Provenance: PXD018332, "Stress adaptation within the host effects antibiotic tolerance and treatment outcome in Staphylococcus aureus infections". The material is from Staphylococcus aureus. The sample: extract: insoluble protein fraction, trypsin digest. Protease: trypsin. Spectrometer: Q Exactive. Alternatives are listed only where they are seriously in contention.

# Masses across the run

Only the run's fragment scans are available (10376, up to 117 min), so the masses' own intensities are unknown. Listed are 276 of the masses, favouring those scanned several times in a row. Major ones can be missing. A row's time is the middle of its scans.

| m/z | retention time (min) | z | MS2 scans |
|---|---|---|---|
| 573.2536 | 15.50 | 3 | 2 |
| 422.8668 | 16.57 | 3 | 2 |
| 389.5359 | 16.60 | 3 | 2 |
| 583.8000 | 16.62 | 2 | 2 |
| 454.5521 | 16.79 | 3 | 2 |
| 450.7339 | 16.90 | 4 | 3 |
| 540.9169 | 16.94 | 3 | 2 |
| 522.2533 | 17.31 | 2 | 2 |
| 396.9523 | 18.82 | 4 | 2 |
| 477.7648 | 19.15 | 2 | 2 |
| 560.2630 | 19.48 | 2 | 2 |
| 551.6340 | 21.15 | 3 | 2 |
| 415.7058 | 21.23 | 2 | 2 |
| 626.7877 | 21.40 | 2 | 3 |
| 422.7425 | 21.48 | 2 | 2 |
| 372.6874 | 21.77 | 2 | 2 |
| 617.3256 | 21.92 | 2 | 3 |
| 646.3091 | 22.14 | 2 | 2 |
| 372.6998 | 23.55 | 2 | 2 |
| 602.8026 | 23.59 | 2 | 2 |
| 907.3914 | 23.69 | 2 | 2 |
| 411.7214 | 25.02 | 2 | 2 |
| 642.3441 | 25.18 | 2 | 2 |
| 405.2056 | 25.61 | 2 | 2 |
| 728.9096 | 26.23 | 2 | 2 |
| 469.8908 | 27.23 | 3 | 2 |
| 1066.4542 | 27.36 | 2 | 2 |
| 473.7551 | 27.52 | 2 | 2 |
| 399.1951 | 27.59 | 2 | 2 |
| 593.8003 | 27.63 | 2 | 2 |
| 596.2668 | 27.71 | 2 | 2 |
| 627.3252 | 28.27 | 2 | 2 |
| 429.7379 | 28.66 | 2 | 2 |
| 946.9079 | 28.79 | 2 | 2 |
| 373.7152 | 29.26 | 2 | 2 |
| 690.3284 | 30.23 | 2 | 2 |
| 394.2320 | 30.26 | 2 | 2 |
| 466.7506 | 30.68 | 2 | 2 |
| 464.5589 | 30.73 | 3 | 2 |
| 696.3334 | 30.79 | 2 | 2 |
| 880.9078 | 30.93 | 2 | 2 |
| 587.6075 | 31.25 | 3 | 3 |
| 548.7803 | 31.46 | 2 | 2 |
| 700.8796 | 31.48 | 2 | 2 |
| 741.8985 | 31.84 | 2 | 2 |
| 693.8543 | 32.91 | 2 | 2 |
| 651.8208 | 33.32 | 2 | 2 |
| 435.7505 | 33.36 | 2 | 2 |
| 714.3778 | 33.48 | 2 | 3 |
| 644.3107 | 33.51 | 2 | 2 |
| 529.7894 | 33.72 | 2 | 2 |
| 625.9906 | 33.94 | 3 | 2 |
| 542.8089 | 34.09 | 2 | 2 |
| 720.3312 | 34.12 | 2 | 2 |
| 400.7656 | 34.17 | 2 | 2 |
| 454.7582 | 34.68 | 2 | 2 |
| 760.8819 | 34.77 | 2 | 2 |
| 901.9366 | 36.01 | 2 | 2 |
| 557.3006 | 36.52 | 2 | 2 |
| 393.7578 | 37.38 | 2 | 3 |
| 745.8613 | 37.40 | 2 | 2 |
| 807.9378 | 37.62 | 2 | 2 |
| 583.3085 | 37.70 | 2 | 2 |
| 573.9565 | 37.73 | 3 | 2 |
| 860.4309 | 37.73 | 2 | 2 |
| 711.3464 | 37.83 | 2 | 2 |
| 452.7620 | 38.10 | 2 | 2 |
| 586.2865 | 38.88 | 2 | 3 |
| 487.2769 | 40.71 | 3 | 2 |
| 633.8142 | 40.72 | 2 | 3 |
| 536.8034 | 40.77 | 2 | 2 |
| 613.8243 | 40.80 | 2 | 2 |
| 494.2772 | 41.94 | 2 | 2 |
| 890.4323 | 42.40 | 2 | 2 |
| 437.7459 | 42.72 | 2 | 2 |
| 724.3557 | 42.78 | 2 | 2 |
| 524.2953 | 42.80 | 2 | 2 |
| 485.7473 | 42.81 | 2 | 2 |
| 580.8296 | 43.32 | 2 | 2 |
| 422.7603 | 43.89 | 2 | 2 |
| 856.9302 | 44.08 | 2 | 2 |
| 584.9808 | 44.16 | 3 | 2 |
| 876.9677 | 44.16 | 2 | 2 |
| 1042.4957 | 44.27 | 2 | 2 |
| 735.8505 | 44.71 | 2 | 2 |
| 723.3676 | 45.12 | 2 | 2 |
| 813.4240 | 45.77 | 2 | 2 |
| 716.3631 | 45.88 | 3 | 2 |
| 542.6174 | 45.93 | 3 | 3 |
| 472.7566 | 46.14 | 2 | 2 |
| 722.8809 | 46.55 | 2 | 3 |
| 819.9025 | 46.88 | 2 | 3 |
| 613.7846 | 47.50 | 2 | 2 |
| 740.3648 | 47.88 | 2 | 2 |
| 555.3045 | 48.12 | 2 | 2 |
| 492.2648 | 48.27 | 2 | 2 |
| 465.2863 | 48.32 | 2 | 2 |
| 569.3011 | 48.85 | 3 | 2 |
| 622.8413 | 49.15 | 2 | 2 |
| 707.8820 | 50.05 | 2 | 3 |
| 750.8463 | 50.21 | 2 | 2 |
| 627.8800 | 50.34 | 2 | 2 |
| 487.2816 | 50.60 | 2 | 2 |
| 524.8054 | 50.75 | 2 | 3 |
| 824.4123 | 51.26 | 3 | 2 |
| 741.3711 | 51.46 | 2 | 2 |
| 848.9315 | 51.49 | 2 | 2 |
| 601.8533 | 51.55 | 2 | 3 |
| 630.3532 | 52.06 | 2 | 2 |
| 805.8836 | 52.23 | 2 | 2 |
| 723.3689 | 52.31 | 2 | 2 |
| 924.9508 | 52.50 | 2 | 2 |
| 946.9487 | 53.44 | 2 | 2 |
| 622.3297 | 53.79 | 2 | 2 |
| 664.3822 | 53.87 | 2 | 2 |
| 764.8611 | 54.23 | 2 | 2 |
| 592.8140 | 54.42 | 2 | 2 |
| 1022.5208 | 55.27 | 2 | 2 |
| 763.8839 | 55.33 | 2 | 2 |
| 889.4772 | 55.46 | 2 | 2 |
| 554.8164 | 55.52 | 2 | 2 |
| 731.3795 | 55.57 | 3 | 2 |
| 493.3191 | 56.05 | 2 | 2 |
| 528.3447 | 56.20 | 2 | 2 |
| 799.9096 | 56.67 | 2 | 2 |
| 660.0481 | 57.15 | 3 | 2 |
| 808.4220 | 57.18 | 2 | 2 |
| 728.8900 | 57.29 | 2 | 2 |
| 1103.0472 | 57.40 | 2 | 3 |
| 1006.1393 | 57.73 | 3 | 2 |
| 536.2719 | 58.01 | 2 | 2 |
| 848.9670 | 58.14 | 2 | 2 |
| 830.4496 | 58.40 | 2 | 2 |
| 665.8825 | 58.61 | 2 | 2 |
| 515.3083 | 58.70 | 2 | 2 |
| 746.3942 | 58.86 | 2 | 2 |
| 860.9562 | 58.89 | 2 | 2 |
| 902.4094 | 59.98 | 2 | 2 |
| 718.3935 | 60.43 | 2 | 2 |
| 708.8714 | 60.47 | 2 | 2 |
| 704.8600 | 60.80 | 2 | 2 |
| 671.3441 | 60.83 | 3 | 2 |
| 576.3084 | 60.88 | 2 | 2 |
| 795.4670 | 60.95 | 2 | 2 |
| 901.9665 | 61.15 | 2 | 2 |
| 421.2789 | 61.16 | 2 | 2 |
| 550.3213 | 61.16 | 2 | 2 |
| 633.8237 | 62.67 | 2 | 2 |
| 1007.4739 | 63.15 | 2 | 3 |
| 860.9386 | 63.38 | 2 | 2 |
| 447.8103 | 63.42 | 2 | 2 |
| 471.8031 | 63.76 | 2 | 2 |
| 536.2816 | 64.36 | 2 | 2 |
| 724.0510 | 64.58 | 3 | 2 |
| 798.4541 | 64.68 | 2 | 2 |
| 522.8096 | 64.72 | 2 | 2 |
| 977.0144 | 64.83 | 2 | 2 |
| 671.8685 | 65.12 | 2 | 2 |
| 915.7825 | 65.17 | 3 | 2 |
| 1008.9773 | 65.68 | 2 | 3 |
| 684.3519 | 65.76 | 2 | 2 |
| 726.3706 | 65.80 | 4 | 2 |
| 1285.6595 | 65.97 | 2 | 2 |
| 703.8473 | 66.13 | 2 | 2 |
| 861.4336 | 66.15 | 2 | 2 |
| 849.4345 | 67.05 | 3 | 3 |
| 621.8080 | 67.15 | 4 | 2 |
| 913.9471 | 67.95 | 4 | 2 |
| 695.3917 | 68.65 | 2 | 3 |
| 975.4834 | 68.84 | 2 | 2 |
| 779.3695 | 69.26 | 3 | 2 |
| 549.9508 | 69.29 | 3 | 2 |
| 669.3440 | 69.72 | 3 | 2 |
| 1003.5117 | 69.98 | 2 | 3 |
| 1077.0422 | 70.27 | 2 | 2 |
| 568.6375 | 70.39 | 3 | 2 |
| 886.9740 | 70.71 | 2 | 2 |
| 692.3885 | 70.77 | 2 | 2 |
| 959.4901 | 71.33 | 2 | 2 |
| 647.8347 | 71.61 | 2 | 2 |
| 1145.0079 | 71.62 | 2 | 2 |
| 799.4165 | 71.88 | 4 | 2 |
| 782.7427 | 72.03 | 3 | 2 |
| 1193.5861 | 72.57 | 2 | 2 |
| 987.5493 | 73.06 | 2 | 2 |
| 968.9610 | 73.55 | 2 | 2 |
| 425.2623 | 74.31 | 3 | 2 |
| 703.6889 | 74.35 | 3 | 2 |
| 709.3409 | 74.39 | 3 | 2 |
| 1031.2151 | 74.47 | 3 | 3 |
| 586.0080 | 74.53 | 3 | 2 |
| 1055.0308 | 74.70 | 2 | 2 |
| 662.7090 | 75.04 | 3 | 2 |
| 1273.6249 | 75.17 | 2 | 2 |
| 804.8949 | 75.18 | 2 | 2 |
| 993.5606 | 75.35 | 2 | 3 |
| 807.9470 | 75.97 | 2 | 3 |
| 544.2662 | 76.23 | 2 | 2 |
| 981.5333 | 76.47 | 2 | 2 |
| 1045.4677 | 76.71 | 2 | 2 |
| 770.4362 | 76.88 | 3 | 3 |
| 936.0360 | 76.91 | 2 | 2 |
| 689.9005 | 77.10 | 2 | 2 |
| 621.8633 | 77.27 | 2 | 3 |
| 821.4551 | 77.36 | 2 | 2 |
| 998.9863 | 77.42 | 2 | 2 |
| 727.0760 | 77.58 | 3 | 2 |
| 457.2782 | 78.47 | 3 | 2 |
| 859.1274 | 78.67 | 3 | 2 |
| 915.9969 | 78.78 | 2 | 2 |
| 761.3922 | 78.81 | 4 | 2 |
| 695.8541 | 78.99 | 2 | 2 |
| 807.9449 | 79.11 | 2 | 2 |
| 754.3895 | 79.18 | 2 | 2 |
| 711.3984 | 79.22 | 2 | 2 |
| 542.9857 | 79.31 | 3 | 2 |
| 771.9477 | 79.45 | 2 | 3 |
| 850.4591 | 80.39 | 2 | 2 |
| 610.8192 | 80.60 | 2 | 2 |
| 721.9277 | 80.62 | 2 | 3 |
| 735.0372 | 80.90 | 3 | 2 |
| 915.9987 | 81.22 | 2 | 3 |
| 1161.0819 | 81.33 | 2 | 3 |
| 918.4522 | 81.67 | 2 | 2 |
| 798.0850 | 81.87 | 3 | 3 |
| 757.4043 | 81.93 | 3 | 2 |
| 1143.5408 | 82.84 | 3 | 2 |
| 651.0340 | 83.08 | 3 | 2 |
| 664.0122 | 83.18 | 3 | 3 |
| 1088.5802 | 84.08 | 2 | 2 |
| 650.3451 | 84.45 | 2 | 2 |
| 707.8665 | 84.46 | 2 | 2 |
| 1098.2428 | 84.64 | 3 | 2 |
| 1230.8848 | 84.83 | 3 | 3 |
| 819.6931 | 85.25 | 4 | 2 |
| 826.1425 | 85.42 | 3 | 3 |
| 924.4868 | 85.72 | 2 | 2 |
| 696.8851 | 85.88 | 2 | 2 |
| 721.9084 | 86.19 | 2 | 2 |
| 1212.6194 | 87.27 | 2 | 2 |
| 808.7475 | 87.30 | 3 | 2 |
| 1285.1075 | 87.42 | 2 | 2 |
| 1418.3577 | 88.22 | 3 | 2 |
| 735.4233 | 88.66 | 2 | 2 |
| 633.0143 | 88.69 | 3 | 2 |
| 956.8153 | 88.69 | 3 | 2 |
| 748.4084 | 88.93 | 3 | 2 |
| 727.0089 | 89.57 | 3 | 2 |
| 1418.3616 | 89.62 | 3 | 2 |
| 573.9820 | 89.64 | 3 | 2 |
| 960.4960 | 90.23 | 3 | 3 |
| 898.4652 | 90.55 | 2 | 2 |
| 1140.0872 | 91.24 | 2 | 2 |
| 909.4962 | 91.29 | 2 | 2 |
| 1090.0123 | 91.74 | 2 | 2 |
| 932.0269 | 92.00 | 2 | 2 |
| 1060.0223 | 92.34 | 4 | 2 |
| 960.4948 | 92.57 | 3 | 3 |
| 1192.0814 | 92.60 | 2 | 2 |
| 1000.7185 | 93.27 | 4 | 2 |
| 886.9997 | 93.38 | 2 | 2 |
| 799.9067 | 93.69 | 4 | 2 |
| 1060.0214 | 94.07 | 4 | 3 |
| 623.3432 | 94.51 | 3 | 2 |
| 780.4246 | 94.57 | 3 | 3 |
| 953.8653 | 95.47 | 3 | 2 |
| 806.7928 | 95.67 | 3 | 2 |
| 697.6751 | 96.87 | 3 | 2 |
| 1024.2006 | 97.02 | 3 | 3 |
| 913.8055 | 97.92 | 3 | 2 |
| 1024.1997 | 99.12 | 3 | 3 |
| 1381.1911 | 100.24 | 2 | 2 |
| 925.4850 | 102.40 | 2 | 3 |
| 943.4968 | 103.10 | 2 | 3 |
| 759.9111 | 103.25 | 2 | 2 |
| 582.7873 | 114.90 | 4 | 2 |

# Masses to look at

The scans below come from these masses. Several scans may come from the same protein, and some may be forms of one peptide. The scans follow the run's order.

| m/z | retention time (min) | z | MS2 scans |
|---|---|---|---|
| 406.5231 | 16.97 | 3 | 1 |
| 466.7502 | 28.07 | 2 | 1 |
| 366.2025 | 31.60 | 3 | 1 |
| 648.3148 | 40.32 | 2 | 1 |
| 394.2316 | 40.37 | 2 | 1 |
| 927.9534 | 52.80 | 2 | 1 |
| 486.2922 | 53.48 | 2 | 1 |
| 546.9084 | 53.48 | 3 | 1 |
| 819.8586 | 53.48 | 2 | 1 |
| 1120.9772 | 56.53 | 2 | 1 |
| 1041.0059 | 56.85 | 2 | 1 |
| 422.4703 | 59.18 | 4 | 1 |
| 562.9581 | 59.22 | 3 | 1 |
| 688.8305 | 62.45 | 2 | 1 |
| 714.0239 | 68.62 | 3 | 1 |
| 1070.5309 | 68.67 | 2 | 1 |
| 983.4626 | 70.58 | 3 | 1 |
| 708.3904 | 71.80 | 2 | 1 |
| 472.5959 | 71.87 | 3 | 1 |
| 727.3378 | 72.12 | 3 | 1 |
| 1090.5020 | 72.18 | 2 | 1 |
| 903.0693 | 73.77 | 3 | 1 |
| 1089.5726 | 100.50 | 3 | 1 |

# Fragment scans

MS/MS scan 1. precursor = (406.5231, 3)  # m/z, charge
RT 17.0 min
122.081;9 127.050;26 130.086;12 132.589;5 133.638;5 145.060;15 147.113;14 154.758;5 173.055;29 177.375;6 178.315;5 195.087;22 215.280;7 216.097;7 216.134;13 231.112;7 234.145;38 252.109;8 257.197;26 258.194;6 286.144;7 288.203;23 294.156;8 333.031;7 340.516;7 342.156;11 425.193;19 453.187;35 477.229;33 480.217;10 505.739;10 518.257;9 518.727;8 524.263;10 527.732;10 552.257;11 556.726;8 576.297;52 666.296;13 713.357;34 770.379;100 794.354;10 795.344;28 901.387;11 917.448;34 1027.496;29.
Peak assignments: y1 +K at 147.113; y2 +S at 234.145; y4 +NE at 477.229; y5 +V at 576.297; y6 +H at 713.357; y7 +G at 770.379; y8 +F at 917.448; b2 +GD at 173.055; y1-NH3 at 130.086; y2-H2O at 216.134; y9-H2O at 1027.496; a2 at 145.060; internal GH at 195.087; internal GHV at 294.156; internal FGH at 342.156; internal HVNE at 480.217
Putative IDs:
1. GDQFGHVNESK, near certain

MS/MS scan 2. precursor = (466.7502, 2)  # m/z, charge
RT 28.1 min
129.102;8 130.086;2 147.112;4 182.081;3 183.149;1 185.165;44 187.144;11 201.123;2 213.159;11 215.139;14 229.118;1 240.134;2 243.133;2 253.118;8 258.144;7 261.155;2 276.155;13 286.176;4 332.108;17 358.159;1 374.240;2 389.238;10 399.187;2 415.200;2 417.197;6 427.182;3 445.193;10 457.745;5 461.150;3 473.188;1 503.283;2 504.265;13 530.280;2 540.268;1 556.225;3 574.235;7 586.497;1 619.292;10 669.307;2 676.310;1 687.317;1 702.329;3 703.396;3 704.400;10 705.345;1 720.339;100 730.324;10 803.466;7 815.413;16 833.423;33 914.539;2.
Peak assignments: y1 +K at 147.112; y2 +E at 276.155; y3 +I at 389.238; y4 +D at 504.265; y5 +D at 619.292; y6 +T at 720.339; y7 +L at 833.423; b2 +VL at 213.159; y1-H2O at 129.102; y1-NH3 at 130.086; y2-H2O at 258.144; y6-H2O at 702.329; y7-H2O at 815.413; a2 at 185.165; p-H2O^2 at 457.745; internal LT-CO at 187.144; internal DI-CO at 201.123; internal LT at 215.139; internal DI at 229.118; internal IE at 243.133; internal TDD at 332.108; internal DIE at 358.159; internal LTDD at 445.193; internal DDIE at 473.188
Putative IDs:
1. VLTDDIEK, near certain

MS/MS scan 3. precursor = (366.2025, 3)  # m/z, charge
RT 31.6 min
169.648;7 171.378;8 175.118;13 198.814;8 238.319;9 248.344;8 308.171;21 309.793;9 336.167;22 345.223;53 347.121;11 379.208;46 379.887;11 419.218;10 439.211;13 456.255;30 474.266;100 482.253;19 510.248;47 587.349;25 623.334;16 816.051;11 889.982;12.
Peak assignments: y1 +R at 175.118; y3 +AV at 345.223; y4 +E at 474.266; y5 +I at 587.349; b3 +AHV at 308.171; b4 +A at 379.208; b5 +M at 510.248; b6 +I at 623.334; y4-H2O at 456.255; a5 at 482.253; internal HVAM at 439.211
Putative IDs:
1. AHVAMIEAVR, near certain

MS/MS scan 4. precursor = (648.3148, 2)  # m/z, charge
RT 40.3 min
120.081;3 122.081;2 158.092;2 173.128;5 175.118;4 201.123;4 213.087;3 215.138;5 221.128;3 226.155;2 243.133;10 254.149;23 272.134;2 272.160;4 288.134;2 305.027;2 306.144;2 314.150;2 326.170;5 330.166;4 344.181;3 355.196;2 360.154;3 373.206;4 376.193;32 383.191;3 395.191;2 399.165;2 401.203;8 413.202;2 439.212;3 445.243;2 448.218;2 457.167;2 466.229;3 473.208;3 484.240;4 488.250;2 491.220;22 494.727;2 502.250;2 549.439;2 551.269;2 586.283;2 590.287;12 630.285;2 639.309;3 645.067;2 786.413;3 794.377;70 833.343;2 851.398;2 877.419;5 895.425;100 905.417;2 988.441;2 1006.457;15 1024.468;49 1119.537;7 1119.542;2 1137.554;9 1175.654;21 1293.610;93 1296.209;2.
Peak assignments: y1 +R at 175.118; y3 +SN at 376.193; y4 +D at 491.220; y5 +V at 590.287; y7 +FG at 794.377; y8 +T at 895.425; y8^2 at 448.218; y9 +E at 1024.468; y10 +L at 1137.554; b3 +ASL at 272.160; b4 +E at 401.203; b5 +T at 502.250; y1-NH3 at 158.092; y2-NH3 at 272.134; y4-H2O at 473.208; y6-NH3 at 630.285; y8-H2O at 877.419; y8-H2O^2 at 439.212; y9-H2O at 1006.457; y10-H2O at 1119.542; b3-H2O at 254.149; b4-H2O at 383.191; b5-H2O at 484.240; a4 at 373.206; p-H2O^2 at 639.309; internal SL-CO at 173.128; internal SL at 201.123; internal LE-CO at 215.138; internal LE at 243.133; internal TFG-H2O at 288.134; internal TFG at 306.144; internal LET-H2O at 326.170; internal SLE at 330.166; internal LET at 344.181; immonium F at 120.081
Putative IDs:
1. ASLETFGVDSNR, near certain

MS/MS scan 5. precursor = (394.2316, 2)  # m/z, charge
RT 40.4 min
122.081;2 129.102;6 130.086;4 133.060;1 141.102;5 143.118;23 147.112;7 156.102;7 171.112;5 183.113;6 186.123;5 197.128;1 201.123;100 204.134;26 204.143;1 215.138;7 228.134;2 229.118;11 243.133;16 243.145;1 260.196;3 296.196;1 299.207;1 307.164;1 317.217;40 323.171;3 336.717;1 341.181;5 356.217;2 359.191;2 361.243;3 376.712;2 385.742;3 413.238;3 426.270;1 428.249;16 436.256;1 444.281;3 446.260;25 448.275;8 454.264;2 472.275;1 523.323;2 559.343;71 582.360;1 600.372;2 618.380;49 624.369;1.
Peak assignments: y1 +K at 147.112; y2 +G at 204.134; y3 +I at 317.217; y4 +E at 446.260; y5 +I at 559.343; y6^2 +I at 336.717; b2 +DI at 229.118; y1-H2O at 129.102; y1-NH3 at 130.086; y2-H2O at 186.123; y3-H2O at 299.207; y4-H2O at 428.249; a2 at 201.123; internal IG-CO at 143.118; internal IG at 171.112; internal IE-CO at 215.138; internal IE at 243.133; internal IIE at 356.217; internal IEIG at 413.238
Putative IDs:
1. DIIEIGK, near certain

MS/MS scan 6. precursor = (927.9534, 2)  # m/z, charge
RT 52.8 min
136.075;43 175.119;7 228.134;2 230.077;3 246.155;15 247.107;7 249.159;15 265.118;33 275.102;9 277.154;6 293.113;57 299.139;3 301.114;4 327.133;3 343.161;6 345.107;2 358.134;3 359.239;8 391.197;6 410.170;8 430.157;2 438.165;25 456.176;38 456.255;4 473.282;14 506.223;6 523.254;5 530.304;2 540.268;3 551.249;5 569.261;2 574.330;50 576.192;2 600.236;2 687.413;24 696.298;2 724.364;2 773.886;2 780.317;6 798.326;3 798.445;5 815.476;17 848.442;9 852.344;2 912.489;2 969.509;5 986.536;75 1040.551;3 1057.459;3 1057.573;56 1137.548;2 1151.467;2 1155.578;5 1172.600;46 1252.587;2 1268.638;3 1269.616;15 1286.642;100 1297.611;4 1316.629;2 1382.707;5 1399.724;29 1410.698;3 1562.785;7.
Peak assignments: y1 +R at 175.119; y2 +A at 246.155; y3 +L at 359.239; y4 +N at 473.282; y5 +T at 574.330; y6 +I at 687.413; y7 +Q at 815.476; y9 +GN at 986.536; y10 +A at 1057.573; y11 +D at 1172.600; y12 +N at 1286.642; y13 +I at 1399.724; y14 +Y at 1562.785; b2 +EY at 293.113; b3 +Y at 456.176; b4 +I at 569.261; b6 +ND at 798.326; y4-NH3 at 456.255; y7-NH3 at 798.445; y8-NH3 at 912.489; y9-NH3 at 969.509; y10-NH3 at 1040.551; y11-NH3 at 1155.578; y12-H2O at 1268.638; y12-NH3 at 1269.616; y13-NH3 at 1382.707; b2-H2O at 275.102; b3-H2O at 438.165; b4-H2O at 551.249; b6-H2O at 780.317; b7-NH3 at 852.344; b10-NH3 at 1151.467; a2 at 265.118; internal IN at 228.134; internal ND at 230.077; internal YI-CO at 249.159; internal YI at 277.154; internal YY-CO at 299.139; internal NDA at 301.114; internal YY at 327.133; internal IND at 343.161; internal NDAG at 358.134; internal YIN at 391.197; internal YIND at 506.223; immonium Y at 136.075
Putative IDs:
1. EYYINDAGNQITNLAR, near certain

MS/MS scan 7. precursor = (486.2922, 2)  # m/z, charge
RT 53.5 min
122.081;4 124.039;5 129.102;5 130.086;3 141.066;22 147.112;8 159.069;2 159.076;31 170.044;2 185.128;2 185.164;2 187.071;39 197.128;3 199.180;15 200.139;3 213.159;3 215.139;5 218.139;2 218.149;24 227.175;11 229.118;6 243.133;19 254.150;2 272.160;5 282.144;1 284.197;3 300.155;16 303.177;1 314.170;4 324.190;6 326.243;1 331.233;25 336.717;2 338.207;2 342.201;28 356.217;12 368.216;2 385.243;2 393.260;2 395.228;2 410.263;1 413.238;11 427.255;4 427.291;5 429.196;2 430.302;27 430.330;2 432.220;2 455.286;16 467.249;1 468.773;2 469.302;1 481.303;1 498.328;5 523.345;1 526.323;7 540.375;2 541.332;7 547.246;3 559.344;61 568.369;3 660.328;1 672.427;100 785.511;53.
Peak assignments: y1 +K at 147.112; y2 +A at 218.149; y3 +L at 331.233; y4 +V at 430.302; y5 +E at 559.344; y6 +L at 672.427; y6^2 at 336.717; y7 +I at 785.511; y7^2 at 393.260; b2 +GE at 187.071; b3 +I at 300.155; b4 +L at 413.238; y1-H2O at 129.102; y1-NH3 at 130.086; y2-H2O at 200.139; y5-H2O at 541.332; b3-H2O at 282.144; b4-H2O at 395.228; a2 at 159.076; a3 at 272.160; a4 at 385.243; internal LA at 185.128; internal VL-CO at 185.164; internal IL-CO at 199.180; internal VL at 213.159; internal EI-CO at 215.139; internal IL at 227.175; internal EV at 229.118; internal EI at 243.133; internal VLA at 284.197; internal LEV-H2O at 324.190; internal EIL-H2O at 338.207; internal LEV at 342.201; internal EIL at 356.217; internal ILEV at 455.286
Putative IDs:
1. GEILEVLAK, near certain

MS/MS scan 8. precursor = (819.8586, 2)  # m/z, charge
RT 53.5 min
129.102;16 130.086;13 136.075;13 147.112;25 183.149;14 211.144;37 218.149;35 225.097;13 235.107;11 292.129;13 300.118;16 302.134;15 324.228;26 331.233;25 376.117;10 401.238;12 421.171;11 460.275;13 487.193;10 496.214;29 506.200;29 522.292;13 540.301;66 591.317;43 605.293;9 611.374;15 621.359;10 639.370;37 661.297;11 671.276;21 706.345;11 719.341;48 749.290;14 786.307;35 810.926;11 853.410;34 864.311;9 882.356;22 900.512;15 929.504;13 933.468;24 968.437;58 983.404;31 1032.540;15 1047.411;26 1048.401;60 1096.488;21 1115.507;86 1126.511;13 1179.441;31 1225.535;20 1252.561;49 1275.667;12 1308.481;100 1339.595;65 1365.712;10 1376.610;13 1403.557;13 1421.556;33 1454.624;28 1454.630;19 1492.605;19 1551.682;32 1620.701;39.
Peak assignments: y1 +K at 147.112; y2 +A at 218.149; y3 +L at 331.233; y4 +E at 460.275; y5 +M at 591.317; y6 +D at 706.345; y7 +F at 853.410; y8 +D at 968.437; y9 +F at 1115.507; y10 +H at 1252.561; y11 +S at 1339.595; y12 +D at 1454.624; y13 +P at 1551.682; b3 +SPD at 300.118; b6 +SHF at 671.276; b7 +D at 786.307; b9 +FD at 1048.401; b10 +M at 1179.441; b11 +E at 1308.481; b12 +L at 1421.556; b13 +A at 1492.605; y1-H2O at 129.102; y1-NH3 at 130.086; y11-H2O^2 at 661.297; b5-H2O at 506.200; b12-H2O at 1403.557; internal SH at 225.097; internal DME at 376.117; internal DSHF at 487.193
Putative IDs:
1. SPDSHFDFDMELAK, near certain
Likely also present: AYGAELVLTPGSEAMK, 2+, precursor 818.92. Ions: b2 at 235.107; b3 at 292.129; b6 at 605.293; y7 at 719.341; y9 at 933.468; y10 at 1032.540

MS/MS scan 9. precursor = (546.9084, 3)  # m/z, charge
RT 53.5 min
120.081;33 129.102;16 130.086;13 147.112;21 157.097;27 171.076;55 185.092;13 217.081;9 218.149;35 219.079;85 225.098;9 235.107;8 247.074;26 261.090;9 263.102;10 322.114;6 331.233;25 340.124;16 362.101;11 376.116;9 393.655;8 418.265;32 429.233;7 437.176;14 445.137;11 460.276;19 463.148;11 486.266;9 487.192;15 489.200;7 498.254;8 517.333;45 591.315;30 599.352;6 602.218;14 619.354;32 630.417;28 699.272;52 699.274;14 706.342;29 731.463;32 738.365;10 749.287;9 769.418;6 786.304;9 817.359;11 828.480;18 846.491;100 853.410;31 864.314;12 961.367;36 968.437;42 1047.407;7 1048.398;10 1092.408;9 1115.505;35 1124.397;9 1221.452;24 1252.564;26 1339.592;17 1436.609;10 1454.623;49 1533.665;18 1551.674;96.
The same neutral mass as scan 8, in a different charge state and at about the same time. Recurring here: that scan's y6, y7, y8, y9, y10, y11, y12 and y13.
Peak assignments: y1 +K at 147.112; y2 +A at 218.149; y3 +L at 331.233; y4 +E at 460.276; y5 +M at 591.315; y6 +D at 706.342; y7 +F at 853.410; y8 +D at 968.437; y9 +F at 1115.505; y10 +H at 1252.564; y11 +S at 1339.592; y12 +D at 1454.623; y13 +P at 1551.674; b2 +SP at 185.092; b7 at 786.304; b7^2 at 393.655; b9 +FD at 1048.398; y1-H2O at 129.102; y1-NH3 at 130.086; y12-H2O at 1436.609; y13-H2O at 1533.665; a2 at 157.097; internal SH at 225.098; internal FD-CO at 235.107; internal ME at 261.090; internal FD at 263.102; internal DSH-H2O at 322.114; internal DSH at 340.124; internal DME at 376.116; internal PDSH at 437.176; internal DSHF at 487.192; internal DMEL at 489.200; internal PDSHFD at 699.272; immonium F at 120.081
Putative IDs:
1. SPDSHFDFDMELAK, near certain
Likely also present: DMDTIVSLAK, 2+, precursor 546.78. Ions: b2 at 247.074; b3 at 362.101; y4 at 418.265; b4 at 463.148; y5 at 517.333; y6 at 630.417; y7 at 731.463; y8 at 846.491

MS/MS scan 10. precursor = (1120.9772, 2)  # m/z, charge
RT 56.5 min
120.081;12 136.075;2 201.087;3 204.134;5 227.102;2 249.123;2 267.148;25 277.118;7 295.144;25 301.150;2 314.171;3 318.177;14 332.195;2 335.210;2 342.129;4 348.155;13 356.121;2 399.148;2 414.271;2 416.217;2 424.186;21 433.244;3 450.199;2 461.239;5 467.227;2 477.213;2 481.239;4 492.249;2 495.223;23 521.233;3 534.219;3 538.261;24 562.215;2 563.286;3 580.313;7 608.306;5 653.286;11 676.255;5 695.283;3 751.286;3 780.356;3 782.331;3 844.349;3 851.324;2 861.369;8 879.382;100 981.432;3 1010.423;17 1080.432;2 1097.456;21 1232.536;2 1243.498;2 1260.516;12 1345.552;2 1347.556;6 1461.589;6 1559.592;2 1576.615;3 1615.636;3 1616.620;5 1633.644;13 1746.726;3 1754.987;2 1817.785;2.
Peak assignments: y2 +GK at 204.134; y3 +N at 318.177; y4 +Y at 481.239; y5 +G at 538.261; y6 +D at 653.286; y7 +E at 782.331; y8 +P at 879.382; y9 +M at 1010.423; y10 +S at 1097.456; y11 +Y at 1260.516; y12 +S at 1347.556; y13 +N at 1461.589; y14 +D at 1576.615; y15 +G at 1633.644; y16 +L at 1746.726; b2 +FF at 295.144; b3 +E at 424.186; b4 +A at 495.223; b5 +L at 608.306; b7 +GD at 780.356; b9 +NS at 981.432; y3-NH3 at 301.150; y5-NH3 at 521.233; y8-H2O at 861.369; y10-NH3 at 1080.432; y11-NH3 at 1243.498; y14-NH3 at 1559.592; y15-H2O at 1615.636; y15-NH3 at 1616.620; b4-H2O at 477.213; a2 at 267.148; a4 at 467.227; a5 at 580.313; internal EA at 201.087; internal PE at 227.102; internal FE-CO at 249.123; internal FE at 277.118; internal EAL at 314.171; internal PED at 342.129; internal FEA at 348.155; internal PEDG at 399.148; internal FEAL at 461.239; internal PEDGY at 562.215; internal PEDGYN at 676.255; immonium F at 120.081; immonium Y at 136.075
Putative IDs:
1. FFEALGDNSYSMPEDGYNGK, near certain

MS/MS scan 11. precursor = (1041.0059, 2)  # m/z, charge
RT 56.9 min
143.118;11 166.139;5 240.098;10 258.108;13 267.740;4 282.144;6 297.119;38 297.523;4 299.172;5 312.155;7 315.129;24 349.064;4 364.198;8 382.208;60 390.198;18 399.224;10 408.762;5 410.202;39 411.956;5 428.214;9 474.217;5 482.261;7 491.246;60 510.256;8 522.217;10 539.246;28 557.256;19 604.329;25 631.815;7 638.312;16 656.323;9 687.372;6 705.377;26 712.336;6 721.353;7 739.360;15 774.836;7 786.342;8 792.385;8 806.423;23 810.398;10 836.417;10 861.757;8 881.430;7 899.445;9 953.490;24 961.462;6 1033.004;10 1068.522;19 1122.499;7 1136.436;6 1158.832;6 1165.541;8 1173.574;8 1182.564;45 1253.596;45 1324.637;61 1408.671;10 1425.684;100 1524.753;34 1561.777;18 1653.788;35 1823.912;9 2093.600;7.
Peak assignments: y3 +NEK at 390.198; y4 +T at 491.246; y5 +I at 604.329; y6 +T at 705.377; y7 +T at 806.423; y8 +F at 953.490; y9 +D at 1068.522; y10 +N at 1182.564; y11 +A at 1253.596; y12 +A at 1324.637; y13 +T at 1425.684; y14 +V at 1524.753; y15 +E at 1653.788; y17 +GI at 1823.912; b2 +EQ at 258.108; b3 +G at 315.129; b4 +I at 428.214; b5 +E at 557.256; b6 +V at 656.323; b9 +TAA at 899.445; y4-NH3 at 474.217; y6-H2O at 687.372; y10-NH3 at 1165.541; b2-H2O at 240.098; b3-H2O at 297.119; b4-H2O at 410.202; b5-H2O at 539.246; b6-H2O at 638.312; b7-H2O at 739.360; b8-H2O at 810.398; b9-H2O at 881.430; internal QGI at 299.172; internal GIEV at 399.224
Putative IDs:
1. EQGIEVTAANDFTTITNEK, near certain

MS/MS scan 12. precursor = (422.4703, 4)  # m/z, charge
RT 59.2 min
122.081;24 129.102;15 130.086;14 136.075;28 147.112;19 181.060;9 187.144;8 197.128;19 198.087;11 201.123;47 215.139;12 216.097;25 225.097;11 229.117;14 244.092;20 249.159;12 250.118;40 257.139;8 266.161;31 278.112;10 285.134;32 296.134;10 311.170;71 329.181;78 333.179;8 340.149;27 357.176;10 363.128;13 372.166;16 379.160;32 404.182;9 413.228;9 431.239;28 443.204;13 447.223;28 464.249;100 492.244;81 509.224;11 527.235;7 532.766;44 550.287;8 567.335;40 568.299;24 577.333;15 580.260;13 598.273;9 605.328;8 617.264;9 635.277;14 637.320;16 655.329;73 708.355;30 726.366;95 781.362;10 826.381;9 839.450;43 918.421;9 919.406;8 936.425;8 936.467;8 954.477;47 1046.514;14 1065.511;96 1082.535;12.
Peak assignments: y1 +K at 147.112; y3 +FH at 431.239; y4 +H at 568.299; y5 +S at 655.329; y6 +A at 726.366; y7 +L at 839.450; y8 +D at 954.477; y9 +Q at 1082.535; b2 +IT at 215.139; b3 +N at 329.181; b4 +Y at 492.244; b5 +I at 605.328; y1-H2O at 129.102; y1-NH3 at 130.086; y2-H2O at 266.161; y3-H2O at 413.228; y4-H2O at 550.287; y5-H2O at 637.320; y6-H2O at 708.355; y8-H2O at 936.467; y9-NH3 at 1065.511; y9-H2O^2 at 532.766; b2-H2O at 197.128; b3-H2O at 311.170; a2 at 187.144; a4 at 464.249; a5 at 577.333; internal TN-H2O at 198.087; internal DL-CO at 201.123; internal TN at 216.097; internal SH at 225.097; internal DL at 229.117; internal QD at 244.092; internal NY-CO at 250.118; internal HF-CO at 257.139; internal NY at 278.112; internal HF at 285.134; internal ASH at 296.134; internal IQD at 357.176; internal SHF at 372.166; internal TNY at 379.160; internal ASHF at 443.204; internal SHFH at 509.224; immonium Y at 136.075
Putative IDs:
1. ITNYIQDLASHFHK, near certain

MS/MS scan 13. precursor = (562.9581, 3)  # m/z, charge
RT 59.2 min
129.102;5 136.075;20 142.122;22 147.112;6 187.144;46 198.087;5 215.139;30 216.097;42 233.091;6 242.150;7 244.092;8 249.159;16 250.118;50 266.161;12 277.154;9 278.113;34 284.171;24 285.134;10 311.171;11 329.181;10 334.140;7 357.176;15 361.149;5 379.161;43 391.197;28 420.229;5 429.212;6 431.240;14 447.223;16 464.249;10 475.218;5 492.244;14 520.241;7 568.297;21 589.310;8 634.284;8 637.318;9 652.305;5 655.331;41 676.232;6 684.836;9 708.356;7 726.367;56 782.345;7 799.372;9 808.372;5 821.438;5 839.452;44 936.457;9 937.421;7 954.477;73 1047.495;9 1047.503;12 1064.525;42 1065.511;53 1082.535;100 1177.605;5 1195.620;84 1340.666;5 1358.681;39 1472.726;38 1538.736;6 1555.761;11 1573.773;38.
The same neutral mass as scan 12, at another charge and at about the same time. Shared peaks include scan 12's y1, y3, y4, y5, y6, y7, y8 and y9.
Peak assignments: y1 +K at 147.112; y2 +H at 284.171; y3 +F at 431.240; y4 +H at 568.297; y5 +S at 655.331; y6 +A at 726.367; y7 +L at 839.452; y7^2 at 420.229; y8 +D at 954.477; y9 +Q at 1082.535; y10 +I at 1195.620; y11 +Y at 1358.681; y12 +N at 1472.726; y13 +T at 1573.773; b2 +IT at 215.139; b3 +N at 329.181; b4 +Y at 492.244; y1-H2O at 129.102; y2-H2O at 266.161; y5-H2O at 637.318; y6-H2O at 708.356; y7-H2O at 821.438; y9-H2O at 1064.525; y9-NH3 at 1065.511; y10-H2O at 1177.605; y10-H2O^2 at 589.310; y11-H2O at 1340.666; y13-H2O at 1555.761; b3-H2O at 311.171; b4-NH3 at 475.218; a2 at 187.144; a4 at 464.249; internal TN-H2O at 198.087; internal TN at 216.097; internal IQ at 242.150; internal QD at 244.092; internal YI-CO at 249.159; internal NY-CO at 250.118; internal YI at 277.154; internal NY at 278.113; internal HF at 285.134; internal IQD at 357.176; internal TNY-H2O at 361.149; internal TNY at 379.161; internal NYI at 391.197; internal YIQD at 520.241; immonium Y at 136.075
Putative IDs:
1. ITNYIQDLASHFHK, near certain

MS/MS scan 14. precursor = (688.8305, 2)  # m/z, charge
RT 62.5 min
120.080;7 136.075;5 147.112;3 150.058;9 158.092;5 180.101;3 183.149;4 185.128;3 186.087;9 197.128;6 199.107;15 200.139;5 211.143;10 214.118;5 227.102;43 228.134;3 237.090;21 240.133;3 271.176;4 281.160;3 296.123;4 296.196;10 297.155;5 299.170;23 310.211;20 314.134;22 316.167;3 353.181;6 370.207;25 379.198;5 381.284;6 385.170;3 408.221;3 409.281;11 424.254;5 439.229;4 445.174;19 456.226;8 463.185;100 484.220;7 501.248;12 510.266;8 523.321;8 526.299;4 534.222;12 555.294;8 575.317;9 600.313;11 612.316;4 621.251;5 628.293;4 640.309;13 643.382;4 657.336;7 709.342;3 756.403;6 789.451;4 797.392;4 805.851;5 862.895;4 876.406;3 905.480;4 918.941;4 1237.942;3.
Peak assignments: y1 +M at 150.058; y2 +S at 237.090; y4 +PE at 463.185; y5 +A at 534.222; y6 +S at 621.251; y9 +VGV at 876.406; b2 +NA at 186.087; b3 +L at 299.170; b4 +A at 370.207; b5 +M at 501.248; b6 +V at 600.313; b7 +G at 657.336; b8 +V at 756.403; y4-H2O at 445.174; b3-H2O at 281.160; b4-NH3 at 353.181; b5-NH3 at 484.220; b7-NH3 at 640.309; a2 at 158.092; a3 at 271.176; internal AL at 185.128; internal PE-CO at 199.107; internal PE at 227.102; internal PES-H2O at 296.123; internal PES at 314.134; internal LAM at 316.167; internal SAPE at 385.170
Putative IDs:
1. NALAMVGVSAPESM, near certain

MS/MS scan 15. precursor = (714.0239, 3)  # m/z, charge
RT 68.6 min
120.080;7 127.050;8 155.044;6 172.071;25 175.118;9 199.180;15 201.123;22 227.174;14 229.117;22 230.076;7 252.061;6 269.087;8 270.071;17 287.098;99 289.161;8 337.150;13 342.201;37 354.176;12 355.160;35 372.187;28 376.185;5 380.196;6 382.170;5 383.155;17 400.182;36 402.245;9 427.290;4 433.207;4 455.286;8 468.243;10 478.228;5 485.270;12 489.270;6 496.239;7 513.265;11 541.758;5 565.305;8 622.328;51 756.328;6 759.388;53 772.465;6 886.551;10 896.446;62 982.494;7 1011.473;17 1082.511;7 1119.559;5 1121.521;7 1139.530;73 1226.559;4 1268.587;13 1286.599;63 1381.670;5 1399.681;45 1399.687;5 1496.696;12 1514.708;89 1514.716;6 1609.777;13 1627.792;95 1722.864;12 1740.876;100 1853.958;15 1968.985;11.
Peak assignments: y1 +R at 175.118; y2 +N at 289.161; y3 +I at 402.245; y4 +Y at 565.305; y5 +G at 622.328; y6 +H at 759.388; y6^2 at 380.196; y7 +H at 896.446; y8 +D at 1011.473; y9 +A at 1082.511; y9^2 at 541.758; y10 +G at 1139.530; y11 +F at 1286.599; y12 +L at 1399.687; y13 +D at 1514.716; y14 +I at 1627.792; y15 +L at 1740.876; y16 +I at 1853.958; y17 +D at 1968.985; b2 +GN at 172.071; b3 +D at 287.098; b4 +I at 400.182; b5 +L at 513.265; b13 at 1381.670; y10-H2O at 1121.521; y11-H2O at 1268.587; y13-H2O at 1496.696; y14-H2O at 1609.777; y15-H2O at 1722.864; b2-NH3 at 155.044; b3-H2O at 269.087; b3-NH3 at 270.071; b4-H2O at 382.170; b4-NH3 at 383.155; b5-NH3 at 496.239; a4 at 372.187; a5 at 485.270; internal IL-CO at 199.180; internal DI-CO at 201.123; internal IL at 227.174; internal DI at 229.117; internal ND at 230.076; internal DIL at 342.201; internal DLF at 376.185; internal DLFG at 433.207; internal DILI at 455.286; internal IDLF at 489.270; immonium F at 120.080
Putative IDs:
1. GNDILIDLFGADHHGYINR, near certain

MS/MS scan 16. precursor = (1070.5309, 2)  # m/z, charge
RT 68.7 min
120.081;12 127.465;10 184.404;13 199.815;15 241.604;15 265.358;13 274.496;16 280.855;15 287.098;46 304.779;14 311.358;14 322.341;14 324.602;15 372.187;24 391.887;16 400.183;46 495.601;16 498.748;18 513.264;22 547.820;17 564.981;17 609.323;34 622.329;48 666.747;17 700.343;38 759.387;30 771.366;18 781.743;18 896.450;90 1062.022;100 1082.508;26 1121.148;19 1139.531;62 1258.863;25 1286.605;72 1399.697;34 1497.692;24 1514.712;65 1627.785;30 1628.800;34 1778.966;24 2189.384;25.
Same neutral mass as scan 15, in a different charge state and at about the same time. Recurring here: scan 15's y6, y7, y9, y10, y11, y12, y13 and y14.
Peak assignments: y5 at 622.329; y6 +H at 759.387; y7 +H at 896.450; y9 +AD at 1082.508; y10 +G at 1139.531; y11 +F at 1286.605; y12 +L at 1399.697; y12^2 at 700.343; y13 +D at 1514.712; y14 +I at 1627.785; b3 +GND at 287.098; b4 +I at 400.183; b5 +L at 513.264; y13-NH3 at 1497.692; b6-NH3 at 609.323; a4 at 372.187; p-NH3^2 at 1062.022; immonium F at 120.081; y14+i at 1628.800
Putative IDs:
1. GNDILIDLFGADHHGYINR, near certain

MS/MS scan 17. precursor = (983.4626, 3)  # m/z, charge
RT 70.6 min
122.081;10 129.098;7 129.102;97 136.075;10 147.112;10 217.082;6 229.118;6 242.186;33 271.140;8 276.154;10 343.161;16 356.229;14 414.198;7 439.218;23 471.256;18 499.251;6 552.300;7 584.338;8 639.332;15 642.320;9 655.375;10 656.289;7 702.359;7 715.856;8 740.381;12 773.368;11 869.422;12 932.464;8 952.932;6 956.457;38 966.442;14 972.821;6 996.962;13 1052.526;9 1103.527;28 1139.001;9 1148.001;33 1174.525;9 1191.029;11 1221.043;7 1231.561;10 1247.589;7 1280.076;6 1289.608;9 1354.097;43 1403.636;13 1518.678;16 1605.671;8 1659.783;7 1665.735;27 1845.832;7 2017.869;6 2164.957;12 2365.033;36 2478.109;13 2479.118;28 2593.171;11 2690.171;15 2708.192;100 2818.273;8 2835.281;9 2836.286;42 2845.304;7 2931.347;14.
Peak assignments: y1 +K at 147.112; y2 +E at 276.154; y3 +Y at 439.218; y4 +L at 552.300; y5 +S at 639.332; y6 +T at 740.381; y7 +E at 869.422; y8 +S at 956.457; y9 +F at 1103.527; y10 +W at 1289.608; y11 +N at 1403.636; y12 +D at 1518.678; y13 +F at 1665.735; y16 +NTH at 2017.869; y17 +F at 2164.957; y19 +AE at 2365.033; y20 +L at 2478.109; y22^2 +ND at 1354.097; y23 +K at 2835.281; b2 +LK at 242.186; b3 +N at 356.229; b4 +D at 471.256; b5 +L at 584.338; b6 +A at 655.375; b11^2 at 642.320; b12^2 +F at 715.856; b13^2 +D at 773.368; b14 +N at 1659.783; b15 +W at 1845.832; b16^2 +F at 996.962; y1-H2O at 129.102; y22-NH3 at 2690.171; y23-NH3 at 2818.273; internal SE at 217.082; internal DL at 229.118; internal NDL at 343.161; internal NDLA at 414.198; immonium Y at 136.075; y20+i at 2479.118
Putative IDs:
1. LKNDLAEFNTHFDNWFSETSLYEK, near certain

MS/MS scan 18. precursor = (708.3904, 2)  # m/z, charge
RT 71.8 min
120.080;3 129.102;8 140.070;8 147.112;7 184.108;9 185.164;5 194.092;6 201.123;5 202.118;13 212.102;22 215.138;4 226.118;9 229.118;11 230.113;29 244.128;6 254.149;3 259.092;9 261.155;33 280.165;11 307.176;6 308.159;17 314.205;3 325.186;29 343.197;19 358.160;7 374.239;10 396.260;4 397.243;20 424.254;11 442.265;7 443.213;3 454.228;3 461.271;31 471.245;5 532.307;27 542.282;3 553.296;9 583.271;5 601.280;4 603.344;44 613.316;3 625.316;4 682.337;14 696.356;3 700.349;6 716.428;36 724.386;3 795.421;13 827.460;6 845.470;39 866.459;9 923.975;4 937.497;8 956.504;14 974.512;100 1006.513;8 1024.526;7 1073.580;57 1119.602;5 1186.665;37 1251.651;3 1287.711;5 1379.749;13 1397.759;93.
Peak assignments: y1 +K at 147.112; y2 +N at 261.155; y3 +I at 374.239; y4 +S at 461.271; y5 +A at 532.307; y6 +A at 603.344; y7 +I at 716.428; y8 +E at 845.470; y9 +E at 974.512; y10 +V at 1073.580; y11 +L at 1186.665; y12 +T at 1287.711; b2 +QT at 230.113; b3 +L at 343.197; b4 +V at 442.265; b6 +EE at 700.349; y1-H2O at 129.102; y2-NH3 at 244.128; y8-H2O at 827.460; y9-H2O at 956.504; b2-H2O at 212.102; b3-H2O at 325.186; b4-H2O at 424.254; b5-H2O at 553.296; b6-H2O at 682.337; b7-H2O at 795.421; b8-H2O at 866.459; b9-H2O at 937.497; b10-H2O at 1024.526; b12-H2O at 1251.651; a2 at 202.118; internal SI at 201.123; internal TL at 215.138; internal VE at 229.118; internal EE at 259.092; internal TLV at 314.205; internal VEE at 358.160; internal EEIA at 443.213; internal LVEE at 471.245
Putative IDs:
1. QTLVEEIAASINK, near certain

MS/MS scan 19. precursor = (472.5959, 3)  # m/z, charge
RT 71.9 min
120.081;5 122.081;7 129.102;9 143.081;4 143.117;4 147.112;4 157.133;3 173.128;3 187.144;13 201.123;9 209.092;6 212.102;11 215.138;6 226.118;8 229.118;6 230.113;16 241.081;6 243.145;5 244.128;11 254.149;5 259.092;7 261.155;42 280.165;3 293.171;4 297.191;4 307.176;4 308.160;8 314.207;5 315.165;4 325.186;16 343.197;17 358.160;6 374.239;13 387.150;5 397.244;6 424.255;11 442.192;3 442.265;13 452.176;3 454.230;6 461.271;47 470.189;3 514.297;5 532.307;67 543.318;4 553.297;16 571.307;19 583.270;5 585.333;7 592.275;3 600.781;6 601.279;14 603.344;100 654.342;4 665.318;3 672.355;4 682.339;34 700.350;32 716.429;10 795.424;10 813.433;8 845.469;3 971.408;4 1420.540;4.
The same neutral mass as scan 18, in a different charge state and at about the same time. Shared peaks include that scan's y1, y2, y3, y4, y5, y6, y7 and y8.
Peak assignments: y1 +K at 147.112; y2 +N at 261.155; y3 +I at 374.239; y4 +S at 461.271; y5 +A at 532.307; y6 +A at 603.344; y7 +I at 716.429; y8 +E at 845.469; b2 +QT at 230.113; b3 +L at 343.197; b4 +V at 442.265; b5 +E at 571.307; b6 +E at 700.350; b7 +I at 813.433; y1-H2O at 129.102; y2-H2O at 243.145; y2-NH3 at 244.128; y5-H2O at 514.297; y6-H2O at 585.333; y6-H2O^2 at 293.171; b2-H2O at 212.102; b3-H2O at 325.186; b4-H2O at 424.255; b5-H2O at 553.297; b6-H2O at 682.339; b7-H2O at 795.424; a6 at 672.355; internal AA at 143.081; internal SI-CO at 173.128; internal TL-CO at 187.144; internal SI at 201.123; internal TL at 215.138; internal VE at 229.118; internal EE-H2O at 241.081; internal EE at 259.092; internal TLV at 314.207; internal SIN at 315.165; internal VEE at 358.160
Putative IDs:
1. QTLVEEIAASINK, near certain

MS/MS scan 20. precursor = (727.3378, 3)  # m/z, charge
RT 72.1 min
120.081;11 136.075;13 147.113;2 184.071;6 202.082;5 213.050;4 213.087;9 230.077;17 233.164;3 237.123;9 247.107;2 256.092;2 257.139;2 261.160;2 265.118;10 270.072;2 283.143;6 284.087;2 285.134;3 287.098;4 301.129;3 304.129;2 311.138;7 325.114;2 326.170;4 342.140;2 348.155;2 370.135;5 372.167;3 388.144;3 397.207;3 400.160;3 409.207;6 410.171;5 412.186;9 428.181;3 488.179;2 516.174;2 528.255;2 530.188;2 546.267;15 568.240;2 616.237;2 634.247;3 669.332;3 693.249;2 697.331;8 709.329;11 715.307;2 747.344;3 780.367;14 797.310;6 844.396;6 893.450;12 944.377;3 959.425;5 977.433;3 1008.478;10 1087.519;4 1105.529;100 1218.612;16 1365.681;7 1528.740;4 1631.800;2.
Peak assignments: y1 +K at 147.113; y3 +FD at 409.207; y4 +H at 546.267; y5 +Y at 709.329; y6 +A at 780.367; y7 +I at 893.450; y8 +D at 1008.478; y9 +P at 1105.529; y10 +L at 1218.612; y11 +F at 1365.681; y12 +Y at 1528.740; b2 +ND at 230.077; b3 +G at 287.098; b4 +T at 388.144; y4-H2O at 528.255; y9-H2O at 1087.519; b2-NH3 at 213.050; b3-NH3 at 270.072; b4-H2O at 370.135; b6-H2O at 634.247; b7-H2O at 797.310; b8-H2O at 944.377; a2 at 202.082; internal PD at 213.087; internal FL-CO at 233.164; internal TY-CO at 237.123; internal TY-H2O at 247.107; internal HF-CO at 257.139; internal FL at 261.160; internal TY at 265.118; internal YF-CO at 283.143; internal HF at 285.134; internal YH at 301.129; internal YF at 311.138; internal LPD at 326.170; internal AYH at 372.167; internal PDIA at 397.207; internal HFD at 400.160; internal YTY-H2O at 410.171; internal TYF at 412.186; internal YTY at 428.181; internal PDIAYH at 697.331; immonium F at 120.081; immonium Y at 136.075
Putative IDs:
1. NDGTYTYFLPDIAYHFDK, near certain

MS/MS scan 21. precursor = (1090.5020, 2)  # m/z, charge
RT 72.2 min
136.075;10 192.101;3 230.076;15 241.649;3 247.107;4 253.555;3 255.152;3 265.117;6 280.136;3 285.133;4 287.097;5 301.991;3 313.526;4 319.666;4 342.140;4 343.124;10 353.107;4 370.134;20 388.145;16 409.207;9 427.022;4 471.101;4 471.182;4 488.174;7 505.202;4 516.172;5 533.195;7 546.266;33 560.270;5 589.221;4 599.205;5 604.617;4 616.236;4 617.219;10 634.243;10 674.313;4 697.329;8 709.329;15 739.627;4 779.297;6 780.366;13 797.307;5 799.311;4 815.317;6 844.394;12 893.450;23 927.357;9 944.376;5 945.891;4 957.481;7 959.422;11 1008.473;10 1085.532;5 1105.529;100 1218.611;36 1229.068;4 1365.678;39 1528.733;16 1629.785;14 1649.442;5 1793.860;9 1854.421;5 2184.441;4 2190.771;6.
Same neutral mass as scan 20, at another charge and at about the same time. The peaks in common include scan 20's y5, y6, y7, y8, y9, y10, y11 and y12.
Peak assignments: y3 +FDK at 409.207; y4 +H at 546.266; y5 +Y at 709.329; y6 +A at 780.366; y7 +I at 893.450; y8 +D at 1008.473; y9 +P at 1105.529; y10 +L at 1218.611; y11 +F at 1365.678; y12 +Y at 1528.733; y13 +T at 1629.785; b2 +ND at 230.076; b3 +G at 287.097; b4 +T at 388.145; b7 +YTY at 815.317; b4-H2O at 370.134; b5-H2O at 533.195; b6-H2O at 634.243; b7-H2O at 797.307; b8-H2O at 944.376; internal TY-H2O at 247.107; internal TY at 265.117; internal HF at 285.133; internal PDIAY at 560.270; internal PDIAYH at 697.329; immonium Y at 136.075
Putative IDs:
1. NDGTYTYFLPDIAYHFDK, near certain

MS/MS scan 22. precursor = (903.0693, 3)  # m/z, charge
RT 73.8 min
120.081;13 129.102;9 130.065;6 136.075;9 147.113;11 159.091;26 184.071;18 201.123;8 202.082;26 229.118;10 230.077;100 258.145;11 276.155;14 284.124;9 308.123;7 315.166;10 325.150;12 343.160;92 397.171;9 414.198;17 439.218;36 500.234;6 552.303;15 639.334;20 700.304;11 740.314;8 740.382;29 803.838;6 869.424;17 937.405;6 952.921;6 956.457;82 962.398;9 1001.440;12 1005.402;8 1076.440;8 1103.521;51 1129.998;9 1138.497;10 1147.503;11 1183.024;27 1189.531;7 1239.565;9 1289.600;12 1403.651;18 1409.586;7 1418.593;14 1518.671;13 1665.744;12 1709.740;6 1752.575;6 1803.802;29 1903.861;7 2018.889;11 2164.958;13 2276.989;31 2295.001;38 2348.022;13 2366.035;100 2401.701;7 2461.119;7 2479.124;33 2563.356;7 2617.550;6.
Compared with scan 17, this peptide measures about 241.18 Da lighter. Shared peaks include scan 17's y7, y8, y9, y10, y11, y12, y13 and y17. Moved by the same mass: scan 17's b4 to 230.077 (b2 here), b5 to 343.160 (b3 here), b6 to 414.198 (b4 here), b14 to 1418.593 (b12 here).
Peak assignments: y1 +K at 147.113; y2 +E at 276.155; y3 +Y at 439.218; y4 +L at 552.303; y5 +S at 639.334; y6 +T at 740.382; y7 +E at 869.424; y8 +S at 956.457; y9 +F at 1103.521; y10 +W at 1289.600; y11 +N at 1403.651; y12 +D at 1518.671; y13 +F at 1665.744; y15 +TH at 1903.861; y17 +FN at 2164.958; y18^2 +E at 1147.503; y19^2 +A at 1183.024; y20^2 +L at 1239.565; b2 +ND at 230.077; b3 +L at 343.160; b4 +A at 414.198; b10 at 1189.531; b12 +DN at 1418.593; y1-H2O at 129.102; y2-H2O at 258.145; y18-NH3 at 2276.989; y18-H2O^2 at 1138.497; y19-NH3 at 2348.022; b3-H2O at 325.150; b4-NH3 at 397.171; a2 at 202.082; a3 at 315.166; internal SL at 201.123; internal DL at 229.118; immonium F at 120.081; immonium Y at 136.075; immonium W at 159.091
Putative IDs:
1. NDLAEFNTHFDNWFSETSLYEK, near certain

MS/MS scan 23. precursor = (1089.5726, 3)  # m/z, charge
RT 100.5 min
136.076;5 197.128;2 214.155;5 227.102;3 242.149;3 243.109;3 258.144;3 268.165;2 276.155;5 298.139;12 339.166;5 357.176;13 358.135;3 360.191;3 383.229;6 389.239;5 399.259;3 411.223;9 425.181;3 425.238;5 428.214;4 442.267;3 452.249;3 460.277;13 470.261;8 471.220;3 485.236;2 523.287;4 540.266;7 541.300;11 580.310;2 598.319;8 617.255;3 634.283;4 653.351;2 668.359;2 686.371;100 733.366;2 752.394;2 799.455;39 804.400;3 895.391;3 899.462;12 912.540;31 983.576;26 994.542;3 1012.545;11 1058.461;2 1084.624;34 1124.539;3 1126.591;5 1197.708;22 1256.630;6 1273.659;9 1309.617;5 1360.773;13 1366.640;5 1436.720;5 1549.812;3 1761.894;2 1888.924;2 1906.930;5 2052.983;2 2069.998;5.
Peak assignments: y2 +EK at 276.155; y3 +I at 389.239; y4 +A at 460.277; y6 +PE at 686.371; y7 +I at 799.455; y8 +I at 912.540; y9 +A at 983.576; y10 +T at 1084.624; y11 +L at 1197.708; y12 +Y at 1360.773; b2 +QI at 242.149; b3 +D at 357.176; b4 +I at 470.261; b5 +A at 541.300; b6 +G at 598.319; b8 +PG at 752.394; b9 +F at 899.462; b10 +I at 1012.545; b11 +N at 1126.591; b12 +F at 1273.659; b13 +Y at 1436.720; b14 +L at 1549.812; b17 +DNQ at 1906.930; b18 +Y at 2069.998; y2-H2O at 258.144; y4-H2O at 442.267; y6-H2O at 668.359; b3-H2O at 339.166; b4-H2O at 452.249; b5-H2O at 523.287; b6-H2O at 580.310; b10-H2O at 994.542; b12-NH3 at 1256.630; b17-H2O at 1888.924; b18-NH3 at 2052.983; a2 at 214.155; internal PE at 227.102; internal NQ at 243.109; internal PEA at 298.139; internal DNQ at 358.135; internal LTAI at 399.259; internal IPEA at 411.223; internal NFY at 425.181; internal LDNQ at 471.220; internal PEAIE at 540.266; immonium Y at 136.076
Putative IDs:
1. QIDIAGPGFINFYLDNQYLTAIIPEAIEK, near certain

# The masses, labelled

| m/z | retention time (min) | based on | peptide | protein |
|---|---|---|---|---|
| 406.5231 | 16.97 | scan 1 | GDQFGHVNESK | argS |
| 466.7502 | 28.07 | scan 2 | VLTDDIEK | argS |
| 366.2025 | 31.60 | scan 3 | AHVAMIEAVR | argS |
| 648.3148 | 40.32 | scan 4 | ASLETFGVDSNR | argS |
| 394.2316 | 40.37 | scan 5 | DIIEIGK | argS |
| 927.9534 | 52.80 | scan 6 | EYYINDAGNQITNLAR | argS |
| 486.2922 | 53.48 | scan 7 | GEILEVLAK | argS |
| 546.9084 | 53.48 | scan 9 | SPDSHFDFDMELAK | argS |
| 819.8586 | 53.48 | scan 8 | SPDSHFDFDMELAK | argS |
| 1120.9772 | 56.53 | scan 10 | FFEALGDNSYSMPEDGYNGK | argS |
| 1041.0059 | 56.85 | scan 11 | EQGIEVTAANDFTTITNEK | argS |
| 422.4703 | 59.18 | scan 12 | ITNYIQDLASHFHK | a variant or close relative of argS |
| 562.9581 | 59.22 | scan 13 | ITNYIQDLASHFHK | a variant or close relative of argS |
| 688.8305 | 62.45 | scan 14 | NALAMVGVSAPESM | argS |
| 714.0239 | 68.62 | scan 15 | GNDILIDLFGADHHGYINR | argS |
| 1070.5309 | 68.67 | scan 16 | GNDILIDLFGADHHGYINR | argS |
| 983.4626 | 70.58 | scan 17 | LKNDLAEFNTHFDNWFSETSLYEK | argS |
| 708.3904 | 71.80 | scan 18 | QTLVEEIAASINK | argS |
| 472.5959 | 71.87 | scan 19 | QTLVEEIAASINK | argS |
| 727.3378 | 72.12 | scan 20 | NDGTYTYFLPDIAYHFDK | argS |
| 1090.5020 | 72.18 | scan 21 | NDGTYTYFLPDIAYHFDK | argS |
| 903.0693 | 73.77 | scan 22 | NDLAEFNTHFDNWFSETSLYEK | argS |
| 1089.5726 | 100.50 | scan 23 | QIDIAGPGFINFYLDNQYLTAIIPEAIEK | argS |

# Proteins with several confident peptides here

- Scans 1, 2, 3, 4, 5, 6, 7, 8, 9, 10, 11, 12, 13, 14, 15, 16, 17, 18, 19, 20, 21, 22 and 23: 18 peptides of Arginine--tRNA ligase (argS, Q932F6) or of its close relatives.